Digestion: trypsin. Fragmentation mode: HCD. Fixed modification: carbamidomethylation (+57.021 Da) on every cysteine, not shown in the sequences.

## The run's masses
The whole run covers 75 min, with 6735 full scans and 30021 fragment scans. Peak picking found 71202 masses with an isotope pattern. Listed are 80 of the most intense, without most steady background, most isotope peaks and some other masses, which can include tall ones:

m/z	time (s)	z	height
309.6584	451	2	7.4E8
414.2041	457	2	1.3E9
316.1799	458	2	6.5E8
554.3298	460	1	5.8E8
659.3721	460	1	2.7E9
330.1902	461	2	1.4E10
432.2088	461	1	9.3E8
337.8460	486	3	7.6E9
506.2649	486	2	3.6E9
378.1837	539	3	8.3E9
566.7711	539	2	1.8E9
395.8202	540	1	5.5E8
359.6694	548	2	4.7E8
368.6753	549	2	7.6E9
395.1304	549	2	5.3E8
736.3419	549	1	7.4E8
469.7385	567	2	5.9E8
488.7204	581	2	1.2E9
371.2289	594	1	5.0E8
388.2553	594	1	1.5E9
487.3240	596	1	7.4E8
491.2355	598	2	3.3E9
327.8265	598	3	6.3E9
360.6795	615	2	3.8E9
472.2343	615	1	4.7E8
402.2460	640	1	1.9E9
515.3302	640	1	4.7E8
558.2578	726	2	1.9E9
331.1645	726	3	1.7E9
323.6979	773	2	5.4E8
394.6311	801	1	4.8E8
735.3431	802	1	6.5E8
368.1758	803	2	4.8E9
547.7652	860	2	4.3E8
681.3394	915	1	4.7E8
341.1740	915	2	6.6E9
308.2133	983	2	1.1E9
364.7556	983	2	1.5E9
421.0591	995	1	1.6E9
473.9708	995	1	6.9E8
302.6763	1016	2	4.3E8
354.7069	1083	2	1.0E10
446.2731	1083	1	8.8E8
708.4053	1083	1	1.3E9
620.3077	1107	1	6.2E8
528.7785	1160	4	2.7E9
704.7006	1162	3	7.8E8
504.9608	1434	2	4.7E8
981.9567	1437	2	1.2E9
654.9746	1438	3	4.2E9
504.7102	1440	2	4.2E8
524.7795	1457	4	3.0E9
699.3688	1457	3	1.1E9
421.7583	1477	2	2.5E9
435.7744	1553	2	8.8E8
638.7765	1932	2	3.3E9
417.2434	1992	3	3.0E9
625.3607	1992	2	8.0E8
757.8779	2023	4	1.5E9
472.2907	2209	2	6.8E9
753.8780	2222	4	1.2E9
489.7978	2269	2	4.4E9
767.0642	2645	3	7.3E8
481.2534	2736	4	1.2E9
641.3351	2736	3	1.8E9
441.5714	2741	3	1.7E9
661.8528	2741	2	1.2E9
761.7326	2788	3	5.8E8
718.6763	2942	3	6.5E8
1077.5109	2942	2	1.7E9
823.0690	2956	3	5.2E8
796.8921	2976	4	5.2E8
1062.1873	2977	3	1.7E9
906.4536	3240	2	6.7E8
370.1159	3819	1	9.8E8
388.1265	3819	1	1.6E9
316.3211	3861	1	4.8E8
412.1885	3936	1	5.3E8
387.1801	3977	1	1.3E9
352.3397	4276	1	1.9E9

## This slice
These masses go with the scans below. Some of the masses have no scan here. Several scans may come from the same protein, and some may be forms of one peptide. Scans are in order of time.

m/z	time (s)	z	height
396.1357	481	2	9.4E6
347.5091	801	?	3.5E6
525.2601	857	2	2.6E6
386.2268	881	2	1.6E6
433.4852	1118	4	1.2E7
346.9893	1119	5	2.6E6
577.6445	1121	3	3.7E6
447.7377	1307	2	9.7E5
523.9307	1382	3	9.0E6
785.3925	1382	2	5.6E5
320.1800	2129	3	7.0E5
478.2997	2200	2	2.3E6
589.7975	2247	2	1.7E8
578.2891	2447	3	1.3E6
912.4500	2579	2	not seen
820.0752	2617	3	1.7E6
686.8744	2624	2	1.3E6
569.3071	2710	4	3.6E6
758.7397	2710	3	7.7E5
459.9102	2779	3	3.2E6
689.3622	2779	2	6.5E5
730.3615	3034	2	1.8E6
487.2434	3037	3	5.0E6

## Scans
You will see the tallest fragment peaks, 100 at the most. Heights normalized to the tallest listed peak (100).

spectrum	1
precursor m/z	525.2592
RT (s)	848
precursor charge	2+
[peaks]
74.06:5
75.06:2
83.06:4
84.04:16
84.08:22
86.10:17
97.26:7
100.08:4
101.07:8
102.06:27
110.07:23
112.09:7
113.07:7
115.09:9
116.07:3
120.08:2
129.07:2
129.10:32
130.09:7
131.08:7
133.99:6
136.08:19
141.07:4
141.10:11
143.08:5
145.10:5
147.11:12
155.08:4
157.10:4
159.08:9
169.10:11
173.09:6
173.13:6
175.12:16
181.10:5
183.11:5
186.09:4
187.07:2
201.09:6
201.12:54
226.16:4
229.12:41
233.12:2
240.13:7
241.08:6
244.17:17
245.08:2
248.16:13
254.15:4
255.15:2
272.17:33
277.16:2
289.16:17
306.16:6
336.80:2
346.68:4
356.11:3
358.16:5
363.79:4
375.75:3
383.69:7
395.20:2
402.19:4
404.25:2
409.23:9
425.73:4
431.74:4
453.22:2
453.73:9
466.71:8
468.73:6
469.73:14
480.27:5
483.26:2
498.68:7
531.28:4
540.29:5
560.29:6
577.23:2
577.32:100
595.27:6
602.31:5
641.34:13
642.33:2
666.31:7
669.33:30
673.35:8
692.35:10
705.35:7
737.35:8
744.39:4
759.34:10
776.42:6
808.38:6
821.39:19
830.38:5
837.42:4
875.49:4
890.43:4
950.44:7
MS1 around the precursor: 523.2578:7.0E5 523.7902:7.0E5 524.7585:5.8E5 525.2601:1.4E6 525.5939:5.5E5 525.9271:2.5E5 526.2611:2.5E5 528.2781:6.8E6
Matches:
- VEEDPAHPR [90%]
Peaks accounted for: imm E-H2O 84.04, imm E 102.06, imm H 110.07, imm R-NH3 112.09, y1 175.12, a2 201.12, b2 229.12, y2-NH3 255.15, y2 272.17, y5 2+ 289.16, int PAH 306.16, y6 2+ 346.68, b3 358.16, y7-H2O 2+ 402.19, y3 409.23, y8-H2O 2+ 466.71, y4 480.27, y5-NH3 560.29, y5 577.32, y6 692.35, y7 821.39, y8 950.44

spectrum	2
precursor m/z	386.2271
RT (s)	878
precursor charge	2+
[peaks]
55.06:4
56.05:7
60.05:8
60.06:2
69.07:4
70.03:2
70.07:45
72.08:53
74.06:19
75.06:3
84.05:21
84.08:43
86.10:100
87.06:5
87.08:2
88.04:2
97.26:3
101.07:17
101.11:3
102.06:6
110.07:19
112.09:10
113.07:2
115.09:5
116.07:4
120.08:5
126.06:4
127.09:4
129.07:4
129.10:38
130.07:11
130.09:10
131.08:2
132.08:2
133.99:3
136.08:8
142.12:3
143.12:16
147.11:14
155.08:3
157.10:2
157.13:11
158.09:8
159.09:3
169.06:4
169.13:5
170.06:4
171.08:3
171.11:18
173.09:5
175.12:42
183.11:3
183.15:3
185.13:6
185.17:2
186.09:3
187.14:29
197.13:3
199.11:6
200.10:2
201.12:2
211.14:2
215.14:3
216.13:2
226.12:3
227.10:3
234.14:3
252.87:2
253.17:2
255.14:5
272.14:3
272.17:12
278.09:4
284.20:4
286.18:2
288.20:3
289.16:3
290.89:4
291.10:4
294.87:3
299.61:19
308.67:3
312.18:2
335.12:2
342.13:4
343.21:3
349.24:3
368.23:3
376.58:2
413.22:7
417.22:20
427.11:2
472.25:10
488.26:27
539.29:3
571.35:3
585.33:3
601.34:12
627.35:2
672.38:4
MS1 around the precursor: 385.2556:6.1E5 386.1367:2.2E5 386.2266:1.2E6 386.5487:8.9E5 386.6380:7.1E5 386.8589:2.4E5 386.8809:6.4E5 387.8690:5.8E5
Matches:
- VAIAGAGGR [99%]
Peaks accounted for: imm V 72.08, imm L/I 86.10, imm R-NH3 112.09, a2 143.12, y1-NH3 158.09, b2 171.11, y1 175.12, int GAG 186.09, int AGA 200.10, y3-NH3 272.14, b3 284.20, y3 289.16, y5 417.22, y6 488.26, y7 601.34, y8 672.38

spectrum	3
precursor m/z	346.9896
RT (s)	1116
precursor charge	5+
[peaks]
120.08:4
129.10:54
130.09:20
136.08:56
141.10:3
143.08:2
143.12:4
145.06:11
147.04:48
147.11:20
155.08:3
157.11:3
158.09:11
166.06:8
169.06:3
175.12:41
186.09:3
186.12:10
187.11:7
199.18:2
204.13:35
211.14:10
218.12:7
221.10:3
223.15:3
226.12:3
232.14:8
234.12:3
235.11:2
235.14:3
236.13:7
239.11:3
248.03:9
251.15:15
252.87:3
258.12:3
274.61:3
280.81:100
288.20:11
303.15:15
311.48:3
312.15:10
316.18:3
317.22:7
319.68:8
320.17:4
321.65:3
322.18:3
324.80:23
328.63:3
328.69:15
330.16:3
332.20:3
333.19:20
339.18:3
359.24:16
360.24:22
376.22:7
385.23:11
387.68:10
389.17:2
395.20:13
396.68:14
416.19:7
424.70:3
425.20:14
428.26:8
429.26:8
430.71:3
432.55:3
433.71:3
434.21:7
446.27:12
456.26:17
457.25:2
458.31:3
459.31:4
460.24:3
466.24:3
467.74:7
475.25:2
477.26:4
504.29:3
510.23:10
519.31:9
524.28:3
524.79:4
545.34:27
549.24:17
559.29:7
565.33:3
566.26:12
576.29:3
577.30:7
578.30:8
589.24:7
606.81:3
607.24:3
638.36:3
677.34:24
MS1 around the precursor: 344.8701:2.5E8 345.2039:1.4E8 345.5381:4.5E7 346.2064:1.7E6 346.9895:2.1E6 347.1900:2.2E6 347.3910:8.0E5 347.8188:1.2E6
Matches:
- YRNDKN(+0.98)GIIHTTIGK [98%]
Peaks accounted for: y1-H2O 129.10, y1-NH3 130.09, imm Y 136.08, y1 147.11, y2-H2O 186.12, y2-NH3 187.11, y2 204.13, b2-NH3 303.15, int TTI 316.18, y3 317.22, y6-H2O 2+ 319.68, b2 320.17, y6 2+ 328.69, y7-H2O 2+ 376.22, y7 2+ 385.23, b6-H2O 2+ 387.68, b6 2+ 396.68, b7-H2O 2+ 416.19, b7 2+ 425.20, b3 434.21, y5 519.31, b4 549.24, b10 2+ 606.81, y6-H2O 638.36, b5 677.34

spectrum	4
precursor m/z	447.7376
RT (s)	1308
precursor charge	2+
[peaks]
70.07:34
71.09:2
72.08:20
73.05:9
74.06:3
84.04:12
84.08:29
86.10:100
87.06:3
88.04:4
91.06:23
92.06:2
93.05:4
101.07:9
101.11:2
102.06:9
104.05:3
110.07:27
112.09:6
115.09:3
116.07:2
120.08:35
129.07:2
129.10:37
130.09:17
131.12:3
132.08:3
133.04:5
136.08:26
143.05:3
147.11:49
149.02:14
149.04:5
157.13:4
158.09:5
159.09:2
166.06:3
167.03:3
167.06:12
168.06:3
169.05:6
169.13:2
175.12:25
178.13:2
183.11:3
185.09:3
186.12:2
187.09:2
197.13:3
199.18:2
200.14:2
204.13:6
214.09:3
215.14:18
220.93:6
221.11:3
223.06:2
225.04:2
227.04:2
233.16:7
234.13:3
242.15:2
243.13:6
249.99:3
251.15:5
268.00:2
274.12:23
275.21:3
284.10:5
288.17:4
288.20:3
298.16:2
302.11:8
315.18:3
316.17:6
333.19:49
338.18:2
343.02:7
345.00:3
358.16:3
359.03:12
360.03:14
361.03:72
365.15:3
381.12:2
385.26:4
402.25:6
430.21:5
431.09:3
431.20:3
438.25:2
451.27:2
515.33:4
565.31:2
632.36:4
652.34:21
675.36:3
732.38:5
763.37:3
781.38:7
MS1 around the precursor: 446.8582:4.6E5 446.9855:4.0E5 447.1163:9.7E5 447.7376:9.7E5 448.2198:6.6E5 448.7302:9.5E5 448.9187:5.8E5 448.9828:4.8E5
Matches:
- LESNYLR [99%]
Peaks accounted for: imm E-H2O 84.04, imm L/I 86.10, imm N 87.06, imm E 102.06, imm R-NH3 112.09, imm Y 136.08, y1-NH3 158.09, y1 175.12, a2 215.14, b2 243.13, y2 288.20, int SNY 365.15, y3 451.27, y4 565.31, y5 652.34, y6-H2O 763.37, y6 781.38
Probable second peptide in the scan: YGCLAGVR/2 at m/z 448.23, with b3 381.12, y5 515.33, y6 675.36, y7 732.38

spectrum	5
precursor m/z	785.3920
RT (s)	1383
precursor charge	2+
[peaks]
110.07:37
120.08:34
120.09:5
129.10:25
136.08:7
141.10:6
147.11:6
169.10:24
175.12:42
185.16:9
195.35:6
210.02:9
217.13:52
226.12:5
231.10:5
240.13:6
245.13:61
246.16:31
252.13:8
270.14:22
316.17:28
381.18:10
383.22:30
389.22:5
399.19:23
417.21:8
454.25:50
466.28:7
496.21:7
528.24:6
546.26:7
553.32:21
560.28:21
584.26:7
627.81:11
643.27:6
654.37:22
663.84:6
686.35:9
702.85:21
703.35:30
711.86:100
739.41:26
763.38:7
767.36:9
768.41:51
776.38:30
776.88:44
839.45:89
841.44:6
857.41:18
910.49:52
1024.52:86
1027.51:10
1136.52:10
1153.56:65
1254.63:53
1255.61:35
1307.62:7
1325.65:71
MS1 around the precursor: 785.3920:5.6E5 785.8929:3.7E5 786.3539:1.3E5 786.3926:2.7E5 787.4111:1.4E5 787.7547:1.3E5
Matches:
- FPATENAANTVAHAR [99%]
Peaks accounted for: imm H 110.07, imm F 120.08, int PA-CO 141.10, int PA 169.10, y1 175.12, a2 217.13, int TE 231.10, b2 245.13, y2 246.16, int PAT-H2O 252.13, int PAT 270.14, b3 316.17, y3 383.22, a4 389.22, b4 417.21, y4 454.25, b5-H2O 528.24, b5 546.26, y5 553.32, int PATENA 584.26, y12 2+ 627.81, b6-NH3 643.27, y6 654.37, y14-H2O 2+ 702.85, y14-NH3 2+ 703.35, y14 2+ 711.86, y7 768.41, prec-H2O 2+ 776.38, prec-NH3 2+ 776.88, y8 839.45, y9 910.49, y10 1024.52, y11 1153.56, y12 1254.63, b13-NH3 1307.62, y13 1325.65

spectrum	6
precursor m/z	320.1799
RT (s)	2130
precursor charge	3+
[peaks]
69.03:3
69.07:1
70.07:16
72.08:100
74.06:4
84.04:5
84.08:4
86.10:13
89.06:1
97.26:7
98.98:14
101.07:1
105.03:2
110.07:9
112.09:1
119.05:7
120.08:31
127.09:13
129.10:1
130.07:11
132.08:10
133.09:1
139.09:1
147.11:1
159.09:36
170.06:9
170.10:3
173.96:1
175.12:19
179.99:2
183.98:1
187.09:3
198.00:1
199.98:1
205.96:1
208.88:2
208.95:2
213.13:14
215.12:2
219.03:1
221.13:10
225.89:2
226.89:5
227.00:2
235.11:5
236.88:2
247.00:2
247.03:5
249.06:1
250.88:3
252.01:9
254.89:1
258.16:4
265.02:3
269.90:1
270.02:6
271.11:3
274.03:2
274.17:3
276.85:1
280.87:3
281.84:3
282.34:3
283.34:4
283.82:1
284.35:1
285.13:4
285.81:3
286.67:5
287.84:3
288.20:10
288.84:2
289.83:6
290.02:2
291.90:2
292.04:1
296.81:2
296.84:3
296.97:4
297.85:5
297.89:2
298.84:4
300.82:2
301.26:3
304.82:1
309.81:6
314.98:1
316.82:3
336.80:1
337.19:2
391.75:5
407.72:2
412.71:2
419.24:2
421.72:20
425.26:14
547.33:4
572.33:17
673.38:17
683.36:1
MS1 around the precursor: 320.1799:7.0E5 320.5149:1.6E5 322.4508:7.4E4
Matches:
- VWTFHLR [98%]
Peaks accounted for: imm V 72.08, imm T 74.06, imm L/I 86.10, imm H 110.07, imm R-NH3 112.09, imm F 120.08, imm W 159.09, y1 175.12, y3 2+ 213.13, a2 258.16, int FH 285.13, y4 2+ 286.67, y2 288.20, y5 2+ 337.19, y6-NH3 2+ 421.72, y3 425.26, y4 572.33, y5 673.38

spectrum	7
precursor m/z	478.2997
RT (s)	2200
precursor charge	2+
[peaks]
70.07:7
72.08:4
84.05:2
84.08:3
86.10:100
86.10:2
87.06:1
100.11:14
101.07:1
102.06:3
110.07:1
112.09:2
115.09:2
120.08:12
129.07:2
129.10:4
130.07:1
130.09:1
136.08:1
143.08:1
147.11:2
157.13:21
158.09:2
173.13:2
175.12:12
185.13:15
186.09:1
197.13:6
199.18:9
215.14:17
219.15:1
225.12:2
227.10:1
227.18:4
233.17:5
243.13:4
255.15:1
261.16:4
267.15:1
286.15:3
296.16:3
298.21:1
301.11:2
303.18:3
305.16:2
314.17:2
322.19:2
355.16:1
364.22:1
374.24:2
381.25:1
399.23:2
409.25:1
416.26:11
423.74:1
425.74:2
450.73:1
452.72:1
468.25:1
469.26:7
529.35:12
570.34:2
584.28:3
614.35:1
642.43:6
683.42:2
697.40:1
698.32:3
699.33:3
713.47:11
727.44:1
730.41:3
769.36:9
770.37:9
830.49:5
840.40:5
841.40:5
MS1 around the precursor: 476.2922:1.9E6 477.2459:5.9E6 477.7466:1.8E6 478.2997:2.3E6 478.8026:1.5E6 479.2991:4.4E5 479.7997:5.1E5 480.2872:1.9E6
Matches:
- EIAIILQR [99%]
Peaks accounted for: imm E-H2O 84.05, imm L/I 86.10, imm Q 101.07, a1 102.06, imm R-NH3 112.09, y1-NH3 158.09, y1 175.12, int II-CO 199.18, a2 215.14, b2-H2O 225.12, int II 227.18, b2 243.13, y2-NH3 286.15, b3-H2O 296.16, int IAI 298.21, y2 303.18, b3 314.17, y3-NH3 399.23, b4-H2O 409.25, y3 416.26, y4 529.35, y5 642.43, y6 713.47
Probable second peptide in the scan: LAANDFFR/2 at m/z 477.25, with b2 185.13, y2 322.19, y3 469.26, y4 584.28, y5 698.32, y6 769.36, y7 840.40

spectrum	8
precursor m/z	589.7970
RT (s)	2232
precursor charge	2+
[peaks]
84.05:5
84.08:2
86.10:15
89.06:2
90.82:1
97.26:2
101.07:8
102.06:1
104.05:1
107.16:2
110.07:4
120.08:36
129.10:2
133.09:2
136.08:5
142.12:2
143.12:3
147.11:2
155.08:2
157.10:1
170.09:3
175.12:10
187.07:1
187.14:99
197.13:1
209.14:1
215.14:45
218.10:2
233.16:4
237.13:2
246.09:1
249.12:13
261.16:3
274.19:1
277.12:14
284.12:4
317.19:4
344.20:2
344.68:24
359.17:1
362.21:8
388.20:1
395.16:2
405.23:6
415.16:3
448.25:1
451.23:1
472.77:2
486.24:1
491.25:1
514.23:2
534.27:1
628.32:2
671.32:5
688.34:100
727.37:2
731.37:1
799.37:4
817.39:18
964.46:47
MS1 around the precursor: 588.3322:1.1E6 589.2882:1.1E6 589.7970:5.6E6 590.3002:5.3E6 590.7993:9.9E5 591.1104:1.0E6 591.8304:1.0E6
Matches:
- TLFEPGEMVR [99%]
Peaks accounted for: imm E-H2O 84.05, imm L/I 86.10, imm E 102.06, imm M 104.05, imm F 120.08, int PG 155.08, y1 175.12, int GE 187.07, a2 187.14, b2-H2O 197.13, b2 215.14, int LF-CO 233.16, int FE-CO 249.12, int LF 261.16, y2 274.19, int FE 277.12, int EPG 284.12, b3-H2O 344.20, y6 2+ 344.68, b3 362.21, y3-NH3 388.20, y3 405.23, int PGEM 415.16, b4 491.25, int PGEMV 514.23, y4 534.27, y6-NH3 671.32, y6 688.34, y7-H2O 799.37, y7 817.39, y8 964.46

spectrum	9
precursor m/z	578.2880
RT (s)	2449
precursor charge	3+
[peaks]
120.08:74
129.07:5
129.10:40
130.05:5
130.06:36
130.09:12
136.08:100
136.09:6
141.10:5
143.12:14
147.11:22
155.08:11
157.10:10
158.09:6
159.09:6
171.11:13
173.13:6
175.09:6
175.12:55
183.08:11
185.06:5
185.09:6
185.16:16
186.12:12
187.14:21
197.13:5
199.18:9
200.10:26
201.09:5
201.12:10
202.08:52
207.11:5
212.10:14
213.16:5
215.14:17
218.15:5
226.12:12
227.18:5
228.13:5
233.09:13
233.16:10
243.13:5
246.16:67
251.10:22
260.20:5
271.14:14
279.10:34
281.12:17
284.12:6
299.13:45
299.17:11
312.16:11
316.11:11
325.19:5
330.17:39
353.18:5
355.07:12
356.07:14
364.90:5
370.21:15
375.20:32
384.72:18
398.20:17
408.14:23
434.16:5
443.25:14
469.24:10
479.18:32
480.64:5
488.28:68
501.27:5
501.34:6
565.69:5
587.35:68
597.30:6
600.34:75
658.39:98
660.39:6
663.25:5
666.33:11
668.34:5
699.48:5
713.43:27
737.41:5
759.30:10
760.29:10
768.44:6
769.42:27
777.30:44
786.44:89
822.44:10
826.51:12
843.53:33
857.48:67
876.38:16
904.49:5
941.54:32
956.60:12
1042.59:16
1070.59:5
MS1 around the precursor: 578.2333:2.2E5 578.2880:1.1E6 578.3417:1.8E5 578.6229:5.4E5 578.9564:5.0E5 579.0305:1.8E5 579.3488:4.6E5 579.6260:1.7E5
Matches: unidentified

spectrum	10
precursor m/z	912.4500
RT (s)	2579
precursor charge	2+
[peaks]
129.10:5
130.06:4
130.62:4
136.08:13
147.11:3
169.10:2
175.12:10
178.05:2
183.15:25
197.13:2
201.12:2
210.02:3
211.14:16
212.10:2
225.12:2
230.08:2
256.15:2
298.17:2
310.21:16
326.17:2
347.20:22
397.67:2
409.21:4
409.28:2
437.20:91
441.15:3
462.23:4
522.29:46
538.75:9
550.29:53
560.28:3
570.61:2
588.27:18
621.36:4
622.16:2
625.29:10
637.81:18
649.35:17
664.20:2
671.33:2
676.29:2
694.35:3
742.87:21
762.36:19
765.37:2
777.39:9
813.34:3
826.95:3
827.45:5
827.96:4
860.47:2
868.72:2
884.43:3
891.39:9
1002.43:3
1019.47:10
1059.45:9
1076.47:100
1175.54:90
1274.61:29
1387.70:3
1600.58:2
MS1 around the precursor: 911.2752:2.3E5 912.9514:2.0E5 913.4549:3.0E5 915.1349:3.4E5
Matches:
- (-17.03)-QLDPLVVGQEHYDTAR [99%]
Peaks accounted for: imm Y 136.08, y1 175.12, int PL-CO 183.15, a2 197.13, int PL 211.14, b2 225.12, int PLV 310.21, int LDP 326.17, y3 347.20, a4 409.21, b4 437.20, y4 462.23, a5 522.29, y9 2+ 538.75, b5 550.29, y10 2+ 588.27, a6 621.36, y5 625.29, y11 2+ 637.81, b6 649.35, y12 2+ 694.35, y13 2+ 742.87, y6 762.36, y7 891.39, y8-NH3 1002.43, y9-NH3 1059.45, y9 1076.47, y10 1175.54, y11 1274.61, y12 1387.70

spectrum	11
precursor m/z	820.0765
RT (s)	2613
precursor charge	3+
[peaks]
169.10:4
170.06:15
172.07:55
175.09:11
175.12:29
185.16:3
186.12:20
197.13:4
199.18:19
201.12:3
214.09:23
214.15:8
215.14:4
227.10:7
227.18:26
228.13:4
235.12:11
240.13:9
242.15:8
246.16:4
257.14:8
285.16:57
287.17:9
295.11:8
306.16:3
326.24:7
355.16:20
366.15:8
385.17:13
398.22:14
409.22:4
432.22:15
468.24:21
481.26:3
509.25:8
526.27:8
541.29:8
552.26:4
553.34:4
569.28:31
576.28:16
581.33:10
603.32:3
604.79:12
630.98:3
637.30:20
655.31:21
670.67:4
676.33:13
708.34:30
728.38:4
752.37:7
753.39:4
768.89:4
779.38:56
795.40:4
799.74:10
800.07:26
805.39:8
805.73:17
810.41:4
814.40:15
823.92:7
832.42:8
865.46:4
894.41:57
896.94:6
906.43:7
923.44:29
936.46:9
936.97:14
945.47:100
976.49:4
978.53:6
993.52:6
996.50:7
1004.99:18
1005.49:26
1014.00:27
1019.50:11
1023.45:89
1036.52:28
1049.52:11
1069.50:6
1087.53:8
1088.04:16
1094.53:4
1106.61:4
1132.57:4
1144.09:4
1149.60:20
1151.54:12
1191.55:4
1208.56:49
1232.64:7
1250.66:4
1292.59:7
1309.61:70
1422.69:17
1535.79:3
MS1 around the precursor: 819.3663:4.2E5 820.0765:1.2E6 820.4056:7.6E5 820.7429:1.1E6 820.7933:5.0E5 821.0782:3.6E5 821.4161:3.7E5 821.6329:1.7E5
Matches:
- WDKQHIDILCARFVM(+15.99)QPER [90%]
Peaks accounted for: y1 175.12, b12 2+ 768.89, prec-NH3 3+ 814.40, b7 923.44, b8-NH3 1019.50, b8 1036.52, b9-NH3 1132.57, b9 1149.60, b10-NH3 1292.59, b10 1309.61, y11 1422.69, y12 1535.79

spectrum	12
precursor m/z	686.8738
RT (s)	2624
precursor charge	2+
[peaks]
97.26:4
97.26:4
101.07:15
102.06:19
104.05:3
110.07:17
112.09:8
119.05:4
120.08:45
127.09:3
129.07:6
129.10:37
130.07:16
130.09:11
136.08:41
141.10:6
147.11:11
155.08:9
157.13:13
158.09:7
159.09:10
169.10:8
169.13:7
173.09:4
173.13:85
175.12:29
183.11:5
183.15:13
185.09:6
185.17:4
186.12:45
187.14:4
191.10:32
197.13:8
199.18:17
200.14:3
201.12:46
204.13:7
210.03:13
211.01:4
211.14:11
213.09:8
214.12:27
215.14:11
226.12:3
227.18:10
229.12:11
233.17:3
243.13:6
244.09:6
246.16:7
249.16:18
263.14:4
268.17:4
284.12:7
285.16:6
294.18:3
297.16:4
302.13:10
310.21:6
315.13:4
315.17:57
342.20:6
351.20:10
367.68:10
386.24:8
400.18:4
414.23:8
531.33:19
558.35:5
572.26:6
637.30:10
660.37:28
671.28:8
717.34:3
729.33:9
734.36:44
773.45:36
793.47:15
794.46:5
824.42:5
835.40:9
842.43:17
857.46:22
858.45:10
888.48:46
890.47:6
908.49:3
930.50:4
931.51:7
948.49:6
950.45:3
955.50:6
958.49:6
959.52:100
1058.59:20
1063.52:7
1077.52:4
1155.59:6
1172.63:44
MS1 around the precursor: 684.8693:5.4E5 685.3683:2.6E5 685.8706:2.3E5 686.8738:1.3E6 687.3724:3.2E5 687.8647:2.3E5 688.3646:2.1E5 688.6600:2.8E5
Matches:
- TVNVADIESVVAR [99%]
Peaks accounted for: imm E 102.06, imm R-NH3 112.09, y1-NH3 158.09, a2 173.13, y1 175.12, b2-H2O 183.11, int VN-CO 186.12, b2 201.12, int VN 214.12, int IE-CO 215.14, int IE 243.13, y2 246.16, int NVA 285.16, b3-H2O 297.16, b3 315.17, a4 386.24, int NVAD 400.18, b4 414.23, y5 531.33, y6 660.37, y7 773.45, b8-H2O 824.42, b8 842.43, y8 888.48, y9 959.52, y10 1058.59, y11-NH3 1155.59, y11 1172.63

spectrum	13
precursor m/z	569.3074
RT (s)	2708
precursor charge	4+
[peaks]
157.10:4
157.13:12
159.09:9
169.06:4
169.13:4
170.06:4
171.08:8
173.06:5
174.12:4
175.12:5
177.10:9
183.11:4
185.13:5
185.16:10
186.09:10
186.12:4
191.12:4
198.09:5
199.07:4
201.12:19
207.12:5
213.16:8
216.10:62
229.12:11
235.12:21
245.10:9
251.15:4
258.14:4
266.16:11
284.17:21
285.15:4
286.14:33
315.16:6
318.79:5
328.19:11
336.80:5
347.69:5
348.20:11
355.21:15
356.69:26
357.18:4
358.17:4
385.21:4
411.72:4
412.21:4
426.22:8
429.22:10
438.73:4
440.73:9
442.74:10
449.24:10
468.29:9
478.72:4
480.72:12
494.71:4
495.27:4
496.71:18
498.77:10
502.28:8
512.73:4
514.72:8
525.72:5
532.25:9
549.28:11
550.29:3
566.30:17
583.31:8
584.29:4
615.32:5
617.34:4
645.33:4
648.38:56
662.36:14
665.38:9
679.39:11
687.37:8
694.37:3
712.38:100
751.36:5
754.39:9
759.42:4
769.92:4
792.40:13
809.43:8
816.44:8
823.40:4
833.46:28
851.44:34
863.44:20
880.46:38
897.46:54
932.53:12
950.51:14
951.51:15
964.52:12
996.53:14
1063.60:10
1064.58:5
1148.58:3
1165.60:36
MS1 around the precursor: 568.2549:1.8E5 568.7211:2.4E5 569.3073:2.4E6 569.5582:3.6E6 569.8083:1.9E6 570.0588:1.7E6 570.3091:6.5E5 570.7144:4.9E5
Matches:
- TNVPHIFAIGDIVGQPM(+15.99)LAHK [99%]
Peaks accounted for: int VG 157.10, int AI-CO 157.13, int GD 173.06, int AI 185.13, int IV-CO 185.16, int GQ 186.09, b2-H2O 198.09, b2-NH3 199.07, int DI-CO 201.12, int PH-CO 207.12, int IV 213.16, b2 216.10, int DI 229.12, int PH 235.12, int PM(+15.99) 245.10, int HI 251.15, y2-H2O 266.16, y2 284.17, int VGQ 285.15, int IGD 286.14, b3 315.16, int DIV 328.19, int PHI 348.20, y3 355.21, y6 2+ 356.69, int GDIV 385.21, b4 412.21, int PM(+15.99)LA 429.22, b8 2+ 440.73, y8 2+ 449.24, y4 468.29, int PHIF 495.27, y9 2+ 498.77, b5-NH3 532.25, b5 549.28, int PHIFA 566.30, b11 2+ 583.31, y5 615.32, b6-NH3 645.33, y6-CH4SO 648.38, b6 662.36, int PHIFAI 679.39, y6 712.38, b7-NH3 792.40, b7 809.43, y7-NH3 823.40, y8-CH4SO 833.46, b8-NH3 863.44, b8 880.46, y8 897.46, y9-CH4SO 932.53, b18-H2O 2+ 951.51, y9 996.53, b11-NH3 1148.58, b11 1165.60

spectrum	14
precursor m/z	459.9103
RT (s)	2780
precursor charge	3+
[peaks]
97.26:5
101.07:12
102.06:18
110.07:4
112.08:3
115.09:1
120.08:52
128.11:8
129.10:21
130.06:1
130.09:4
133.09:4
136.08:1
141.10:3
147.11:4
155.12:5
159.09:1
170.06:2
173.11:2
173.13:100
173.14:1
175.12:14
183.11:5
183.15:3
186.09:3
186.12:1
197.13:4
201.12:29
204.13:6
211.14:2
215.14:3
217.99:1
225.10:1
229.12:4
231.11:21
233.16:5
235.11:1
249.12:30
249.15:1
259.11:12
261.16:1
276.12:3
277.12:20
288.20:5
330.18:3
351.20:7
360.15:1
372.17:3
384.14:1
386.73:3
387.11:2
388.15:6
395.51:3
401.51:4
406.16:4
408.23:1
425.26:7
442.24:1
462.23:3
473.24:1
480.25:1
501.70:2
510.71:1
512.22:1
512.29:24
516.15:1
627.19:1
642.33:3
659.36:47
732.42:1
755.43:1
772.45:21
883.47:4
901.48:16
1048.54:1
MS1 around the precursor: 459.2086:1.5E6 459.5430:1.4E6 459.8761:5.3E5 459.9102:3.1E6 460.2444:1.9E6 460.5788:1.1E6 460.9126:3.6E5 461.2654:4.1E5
Matches:
- TVEFEIFSHLR [99%]
Peaks accounted for: imm E 102.06, imm H 110.07, imm F 120.08, a2 173.13, y1 175.12, b2-H2O 183.11, b2 201.12, int SH 225.10, int VE 229.12, int IF-CO 233.16, int FS 235.11, int EF-CO 249.12, int EF-H2O 259.11, int IF 261.16, int EF 277.12, y2 288.20, y5 2+ 330.18, int FSH 372.17, y6 2+ 386.73, int EFE-H2O 388.15, int EFE 406.16, y3-NH3 408.23, y3 425.26, y7-H2O 2+ 442.24, y4 512.29, y5-NH3 642.33, y5 659.36, y6 772.45, y7-H2O 883.47, y7 901.48

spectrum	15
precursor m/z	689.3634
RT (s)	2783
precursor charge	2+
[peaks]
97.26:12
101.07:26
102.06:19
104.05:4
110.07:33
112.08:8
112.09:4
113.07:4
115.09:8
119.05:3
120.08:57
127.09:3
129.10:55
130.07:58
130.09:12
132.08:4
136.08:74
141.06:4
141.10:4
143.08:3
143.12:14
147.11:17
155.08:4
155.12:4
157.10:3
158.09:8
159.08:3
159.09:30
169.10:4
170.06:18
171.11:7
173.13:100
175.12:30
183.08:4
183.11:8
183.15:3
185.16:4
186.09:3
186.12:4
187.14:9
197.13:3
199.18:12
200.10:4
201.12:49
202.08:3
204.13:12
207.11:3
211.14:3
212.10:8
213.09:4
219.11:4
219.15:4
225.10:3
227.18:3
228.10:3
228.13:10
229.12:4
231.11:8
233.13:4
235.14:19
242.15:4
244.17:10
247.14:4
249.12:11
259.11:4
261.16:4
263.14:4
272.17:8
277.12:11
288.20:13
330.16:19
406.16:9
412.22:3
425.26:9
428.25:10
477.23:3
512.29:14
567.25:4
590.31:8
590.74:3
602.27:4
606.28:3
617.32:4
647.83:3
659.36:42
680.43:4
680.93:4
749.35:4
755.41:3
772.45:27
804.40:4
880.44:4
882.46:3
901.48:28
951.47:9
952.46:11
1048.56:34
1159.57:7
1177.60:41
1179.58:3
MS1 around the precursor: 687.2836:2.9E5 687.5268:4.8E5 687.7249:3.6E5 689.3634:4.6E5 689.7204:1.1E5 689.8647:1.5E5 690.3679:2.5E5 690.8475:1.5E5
Same neutral mass as scan 14, in a different charge state and at about the same time. Shared peaks include scan 14's b2, y1, y2, y3, y4, y5, y6 and y7.
Matches:
- TVEFEIFSHLR [99%]
Peaks accounted for: imm E 102.06, imm H 110.07, imm R-NH3 112.09, imm F 120.08, y1-NH3 158.09, a2 173.13, y1 175.12, b2-H2O 183.11, b2 201.12, int SH 225.10, int VE 229.12, int EF-CO 249.12, int EF-H2O 259.11, int IF 261.16, int EF 277.12, y2 288.20, b3 330.16, int EFE 406.16, y3 425.26, b4 477.23, y4 512.29, b5 606.28, y5 659.36, y6-NH3 755.41, y6 772.45, y7 901.48, y8 1048.56, y9 1177.60

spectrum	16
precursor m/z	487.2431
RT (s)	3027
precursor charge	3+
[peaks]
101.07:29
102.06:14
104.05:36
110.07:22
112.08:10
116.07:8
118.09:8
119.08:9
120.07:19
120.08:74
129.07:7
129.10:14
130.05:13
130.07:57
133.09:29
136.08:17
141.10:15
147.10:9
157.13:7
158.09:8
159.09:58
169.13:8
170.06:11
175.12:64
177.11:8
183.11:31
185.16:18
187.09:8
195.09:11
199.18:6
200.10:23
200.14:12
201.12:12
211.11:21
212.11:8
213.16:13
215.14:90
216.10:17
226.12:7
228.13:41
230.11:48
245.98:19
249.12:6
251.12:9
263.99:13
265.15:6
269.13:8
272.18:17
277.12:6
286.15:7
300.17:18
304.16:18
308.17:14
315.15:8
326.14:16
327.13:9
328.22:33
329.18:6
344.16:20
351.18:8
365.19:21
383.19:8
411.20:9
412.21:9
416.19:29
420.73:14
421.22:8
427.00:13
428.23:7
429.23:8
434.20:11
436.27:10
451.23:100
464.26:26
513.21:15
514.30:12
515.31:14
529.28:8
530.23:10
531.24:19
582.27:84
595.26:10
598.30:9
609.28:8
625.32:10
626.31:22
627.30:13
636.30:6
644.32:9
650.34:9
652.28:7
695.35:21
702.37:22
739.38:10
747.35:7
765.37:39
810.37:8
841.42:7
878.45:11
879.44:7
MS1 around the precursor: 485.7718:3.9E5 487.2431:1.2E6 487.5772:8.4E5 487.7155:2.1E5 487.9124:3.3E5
Matches:
- LGHGVWDLMFER [99%]
Peaks accounted for: imm E 102.06, imm M 104.05, imm H 110.07, imm F 120.08, y1-NH3 158.09, imm W 159.09, y1 175.12, y3 2+ 226.12, y2-H2O 286.15, y2 304.16, b3 308.17, int GHGV 351.18, b4 365.19, b7 2+ 383.19, y3-NH3 434.20, a5 436.27, y3 451.23, b5 464.26, y4 582.27, y10-H2O 2+ 636.30, b6 650.34, y5 695.35, b7-H2O 747.35, b7 765.37, y6 810.37, b8 878.45

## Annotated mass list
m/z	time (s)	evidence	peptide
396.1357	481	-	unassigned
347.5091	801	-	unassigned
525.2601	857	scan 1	VEEDPAHPR
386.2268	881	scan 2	VAIAGAGGR
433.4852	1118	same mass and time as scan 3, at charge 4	YRNDKN(+0.98)GIIHTTIGK
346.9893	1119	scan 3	YRNDKN(+0.98)GIIHTTIGK
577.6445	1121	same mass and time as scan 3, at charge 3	YRNDKN(+0.98)GIIHTTIGK
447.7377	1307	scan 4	LESNYLR
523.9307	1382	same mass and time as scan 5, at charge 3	FPATENAANTVAHAR
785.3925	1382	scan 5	FPATENAANTVAHAR
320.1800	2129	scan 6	VWTFHLR
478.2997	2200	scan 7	EIAIILQR
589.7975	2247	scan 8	TLFEPGEMVR
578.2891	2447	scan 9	unassigned
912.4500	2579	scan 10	(-17.03)-QLDPLVVGQEHYDTAR
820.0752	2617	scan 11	WDKQHIDILCARFVM(+15.99)QPER
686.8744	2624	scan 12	TVNVADIESVVAR
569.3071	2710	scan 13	TNVPHIFAIGDIVGQPM(+15.99)LAHK
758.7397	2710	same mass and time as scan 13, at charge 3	TNVPHIFAIGDIVGQPM(+15.99)LAHK
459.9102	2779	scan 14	TVEFEIFSHLR
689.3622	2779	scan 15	TVEFEIFSHLR
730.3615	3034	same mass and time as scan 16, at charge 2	LGHGVWDLMFER
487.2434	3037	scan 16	LGHGVWDLMFER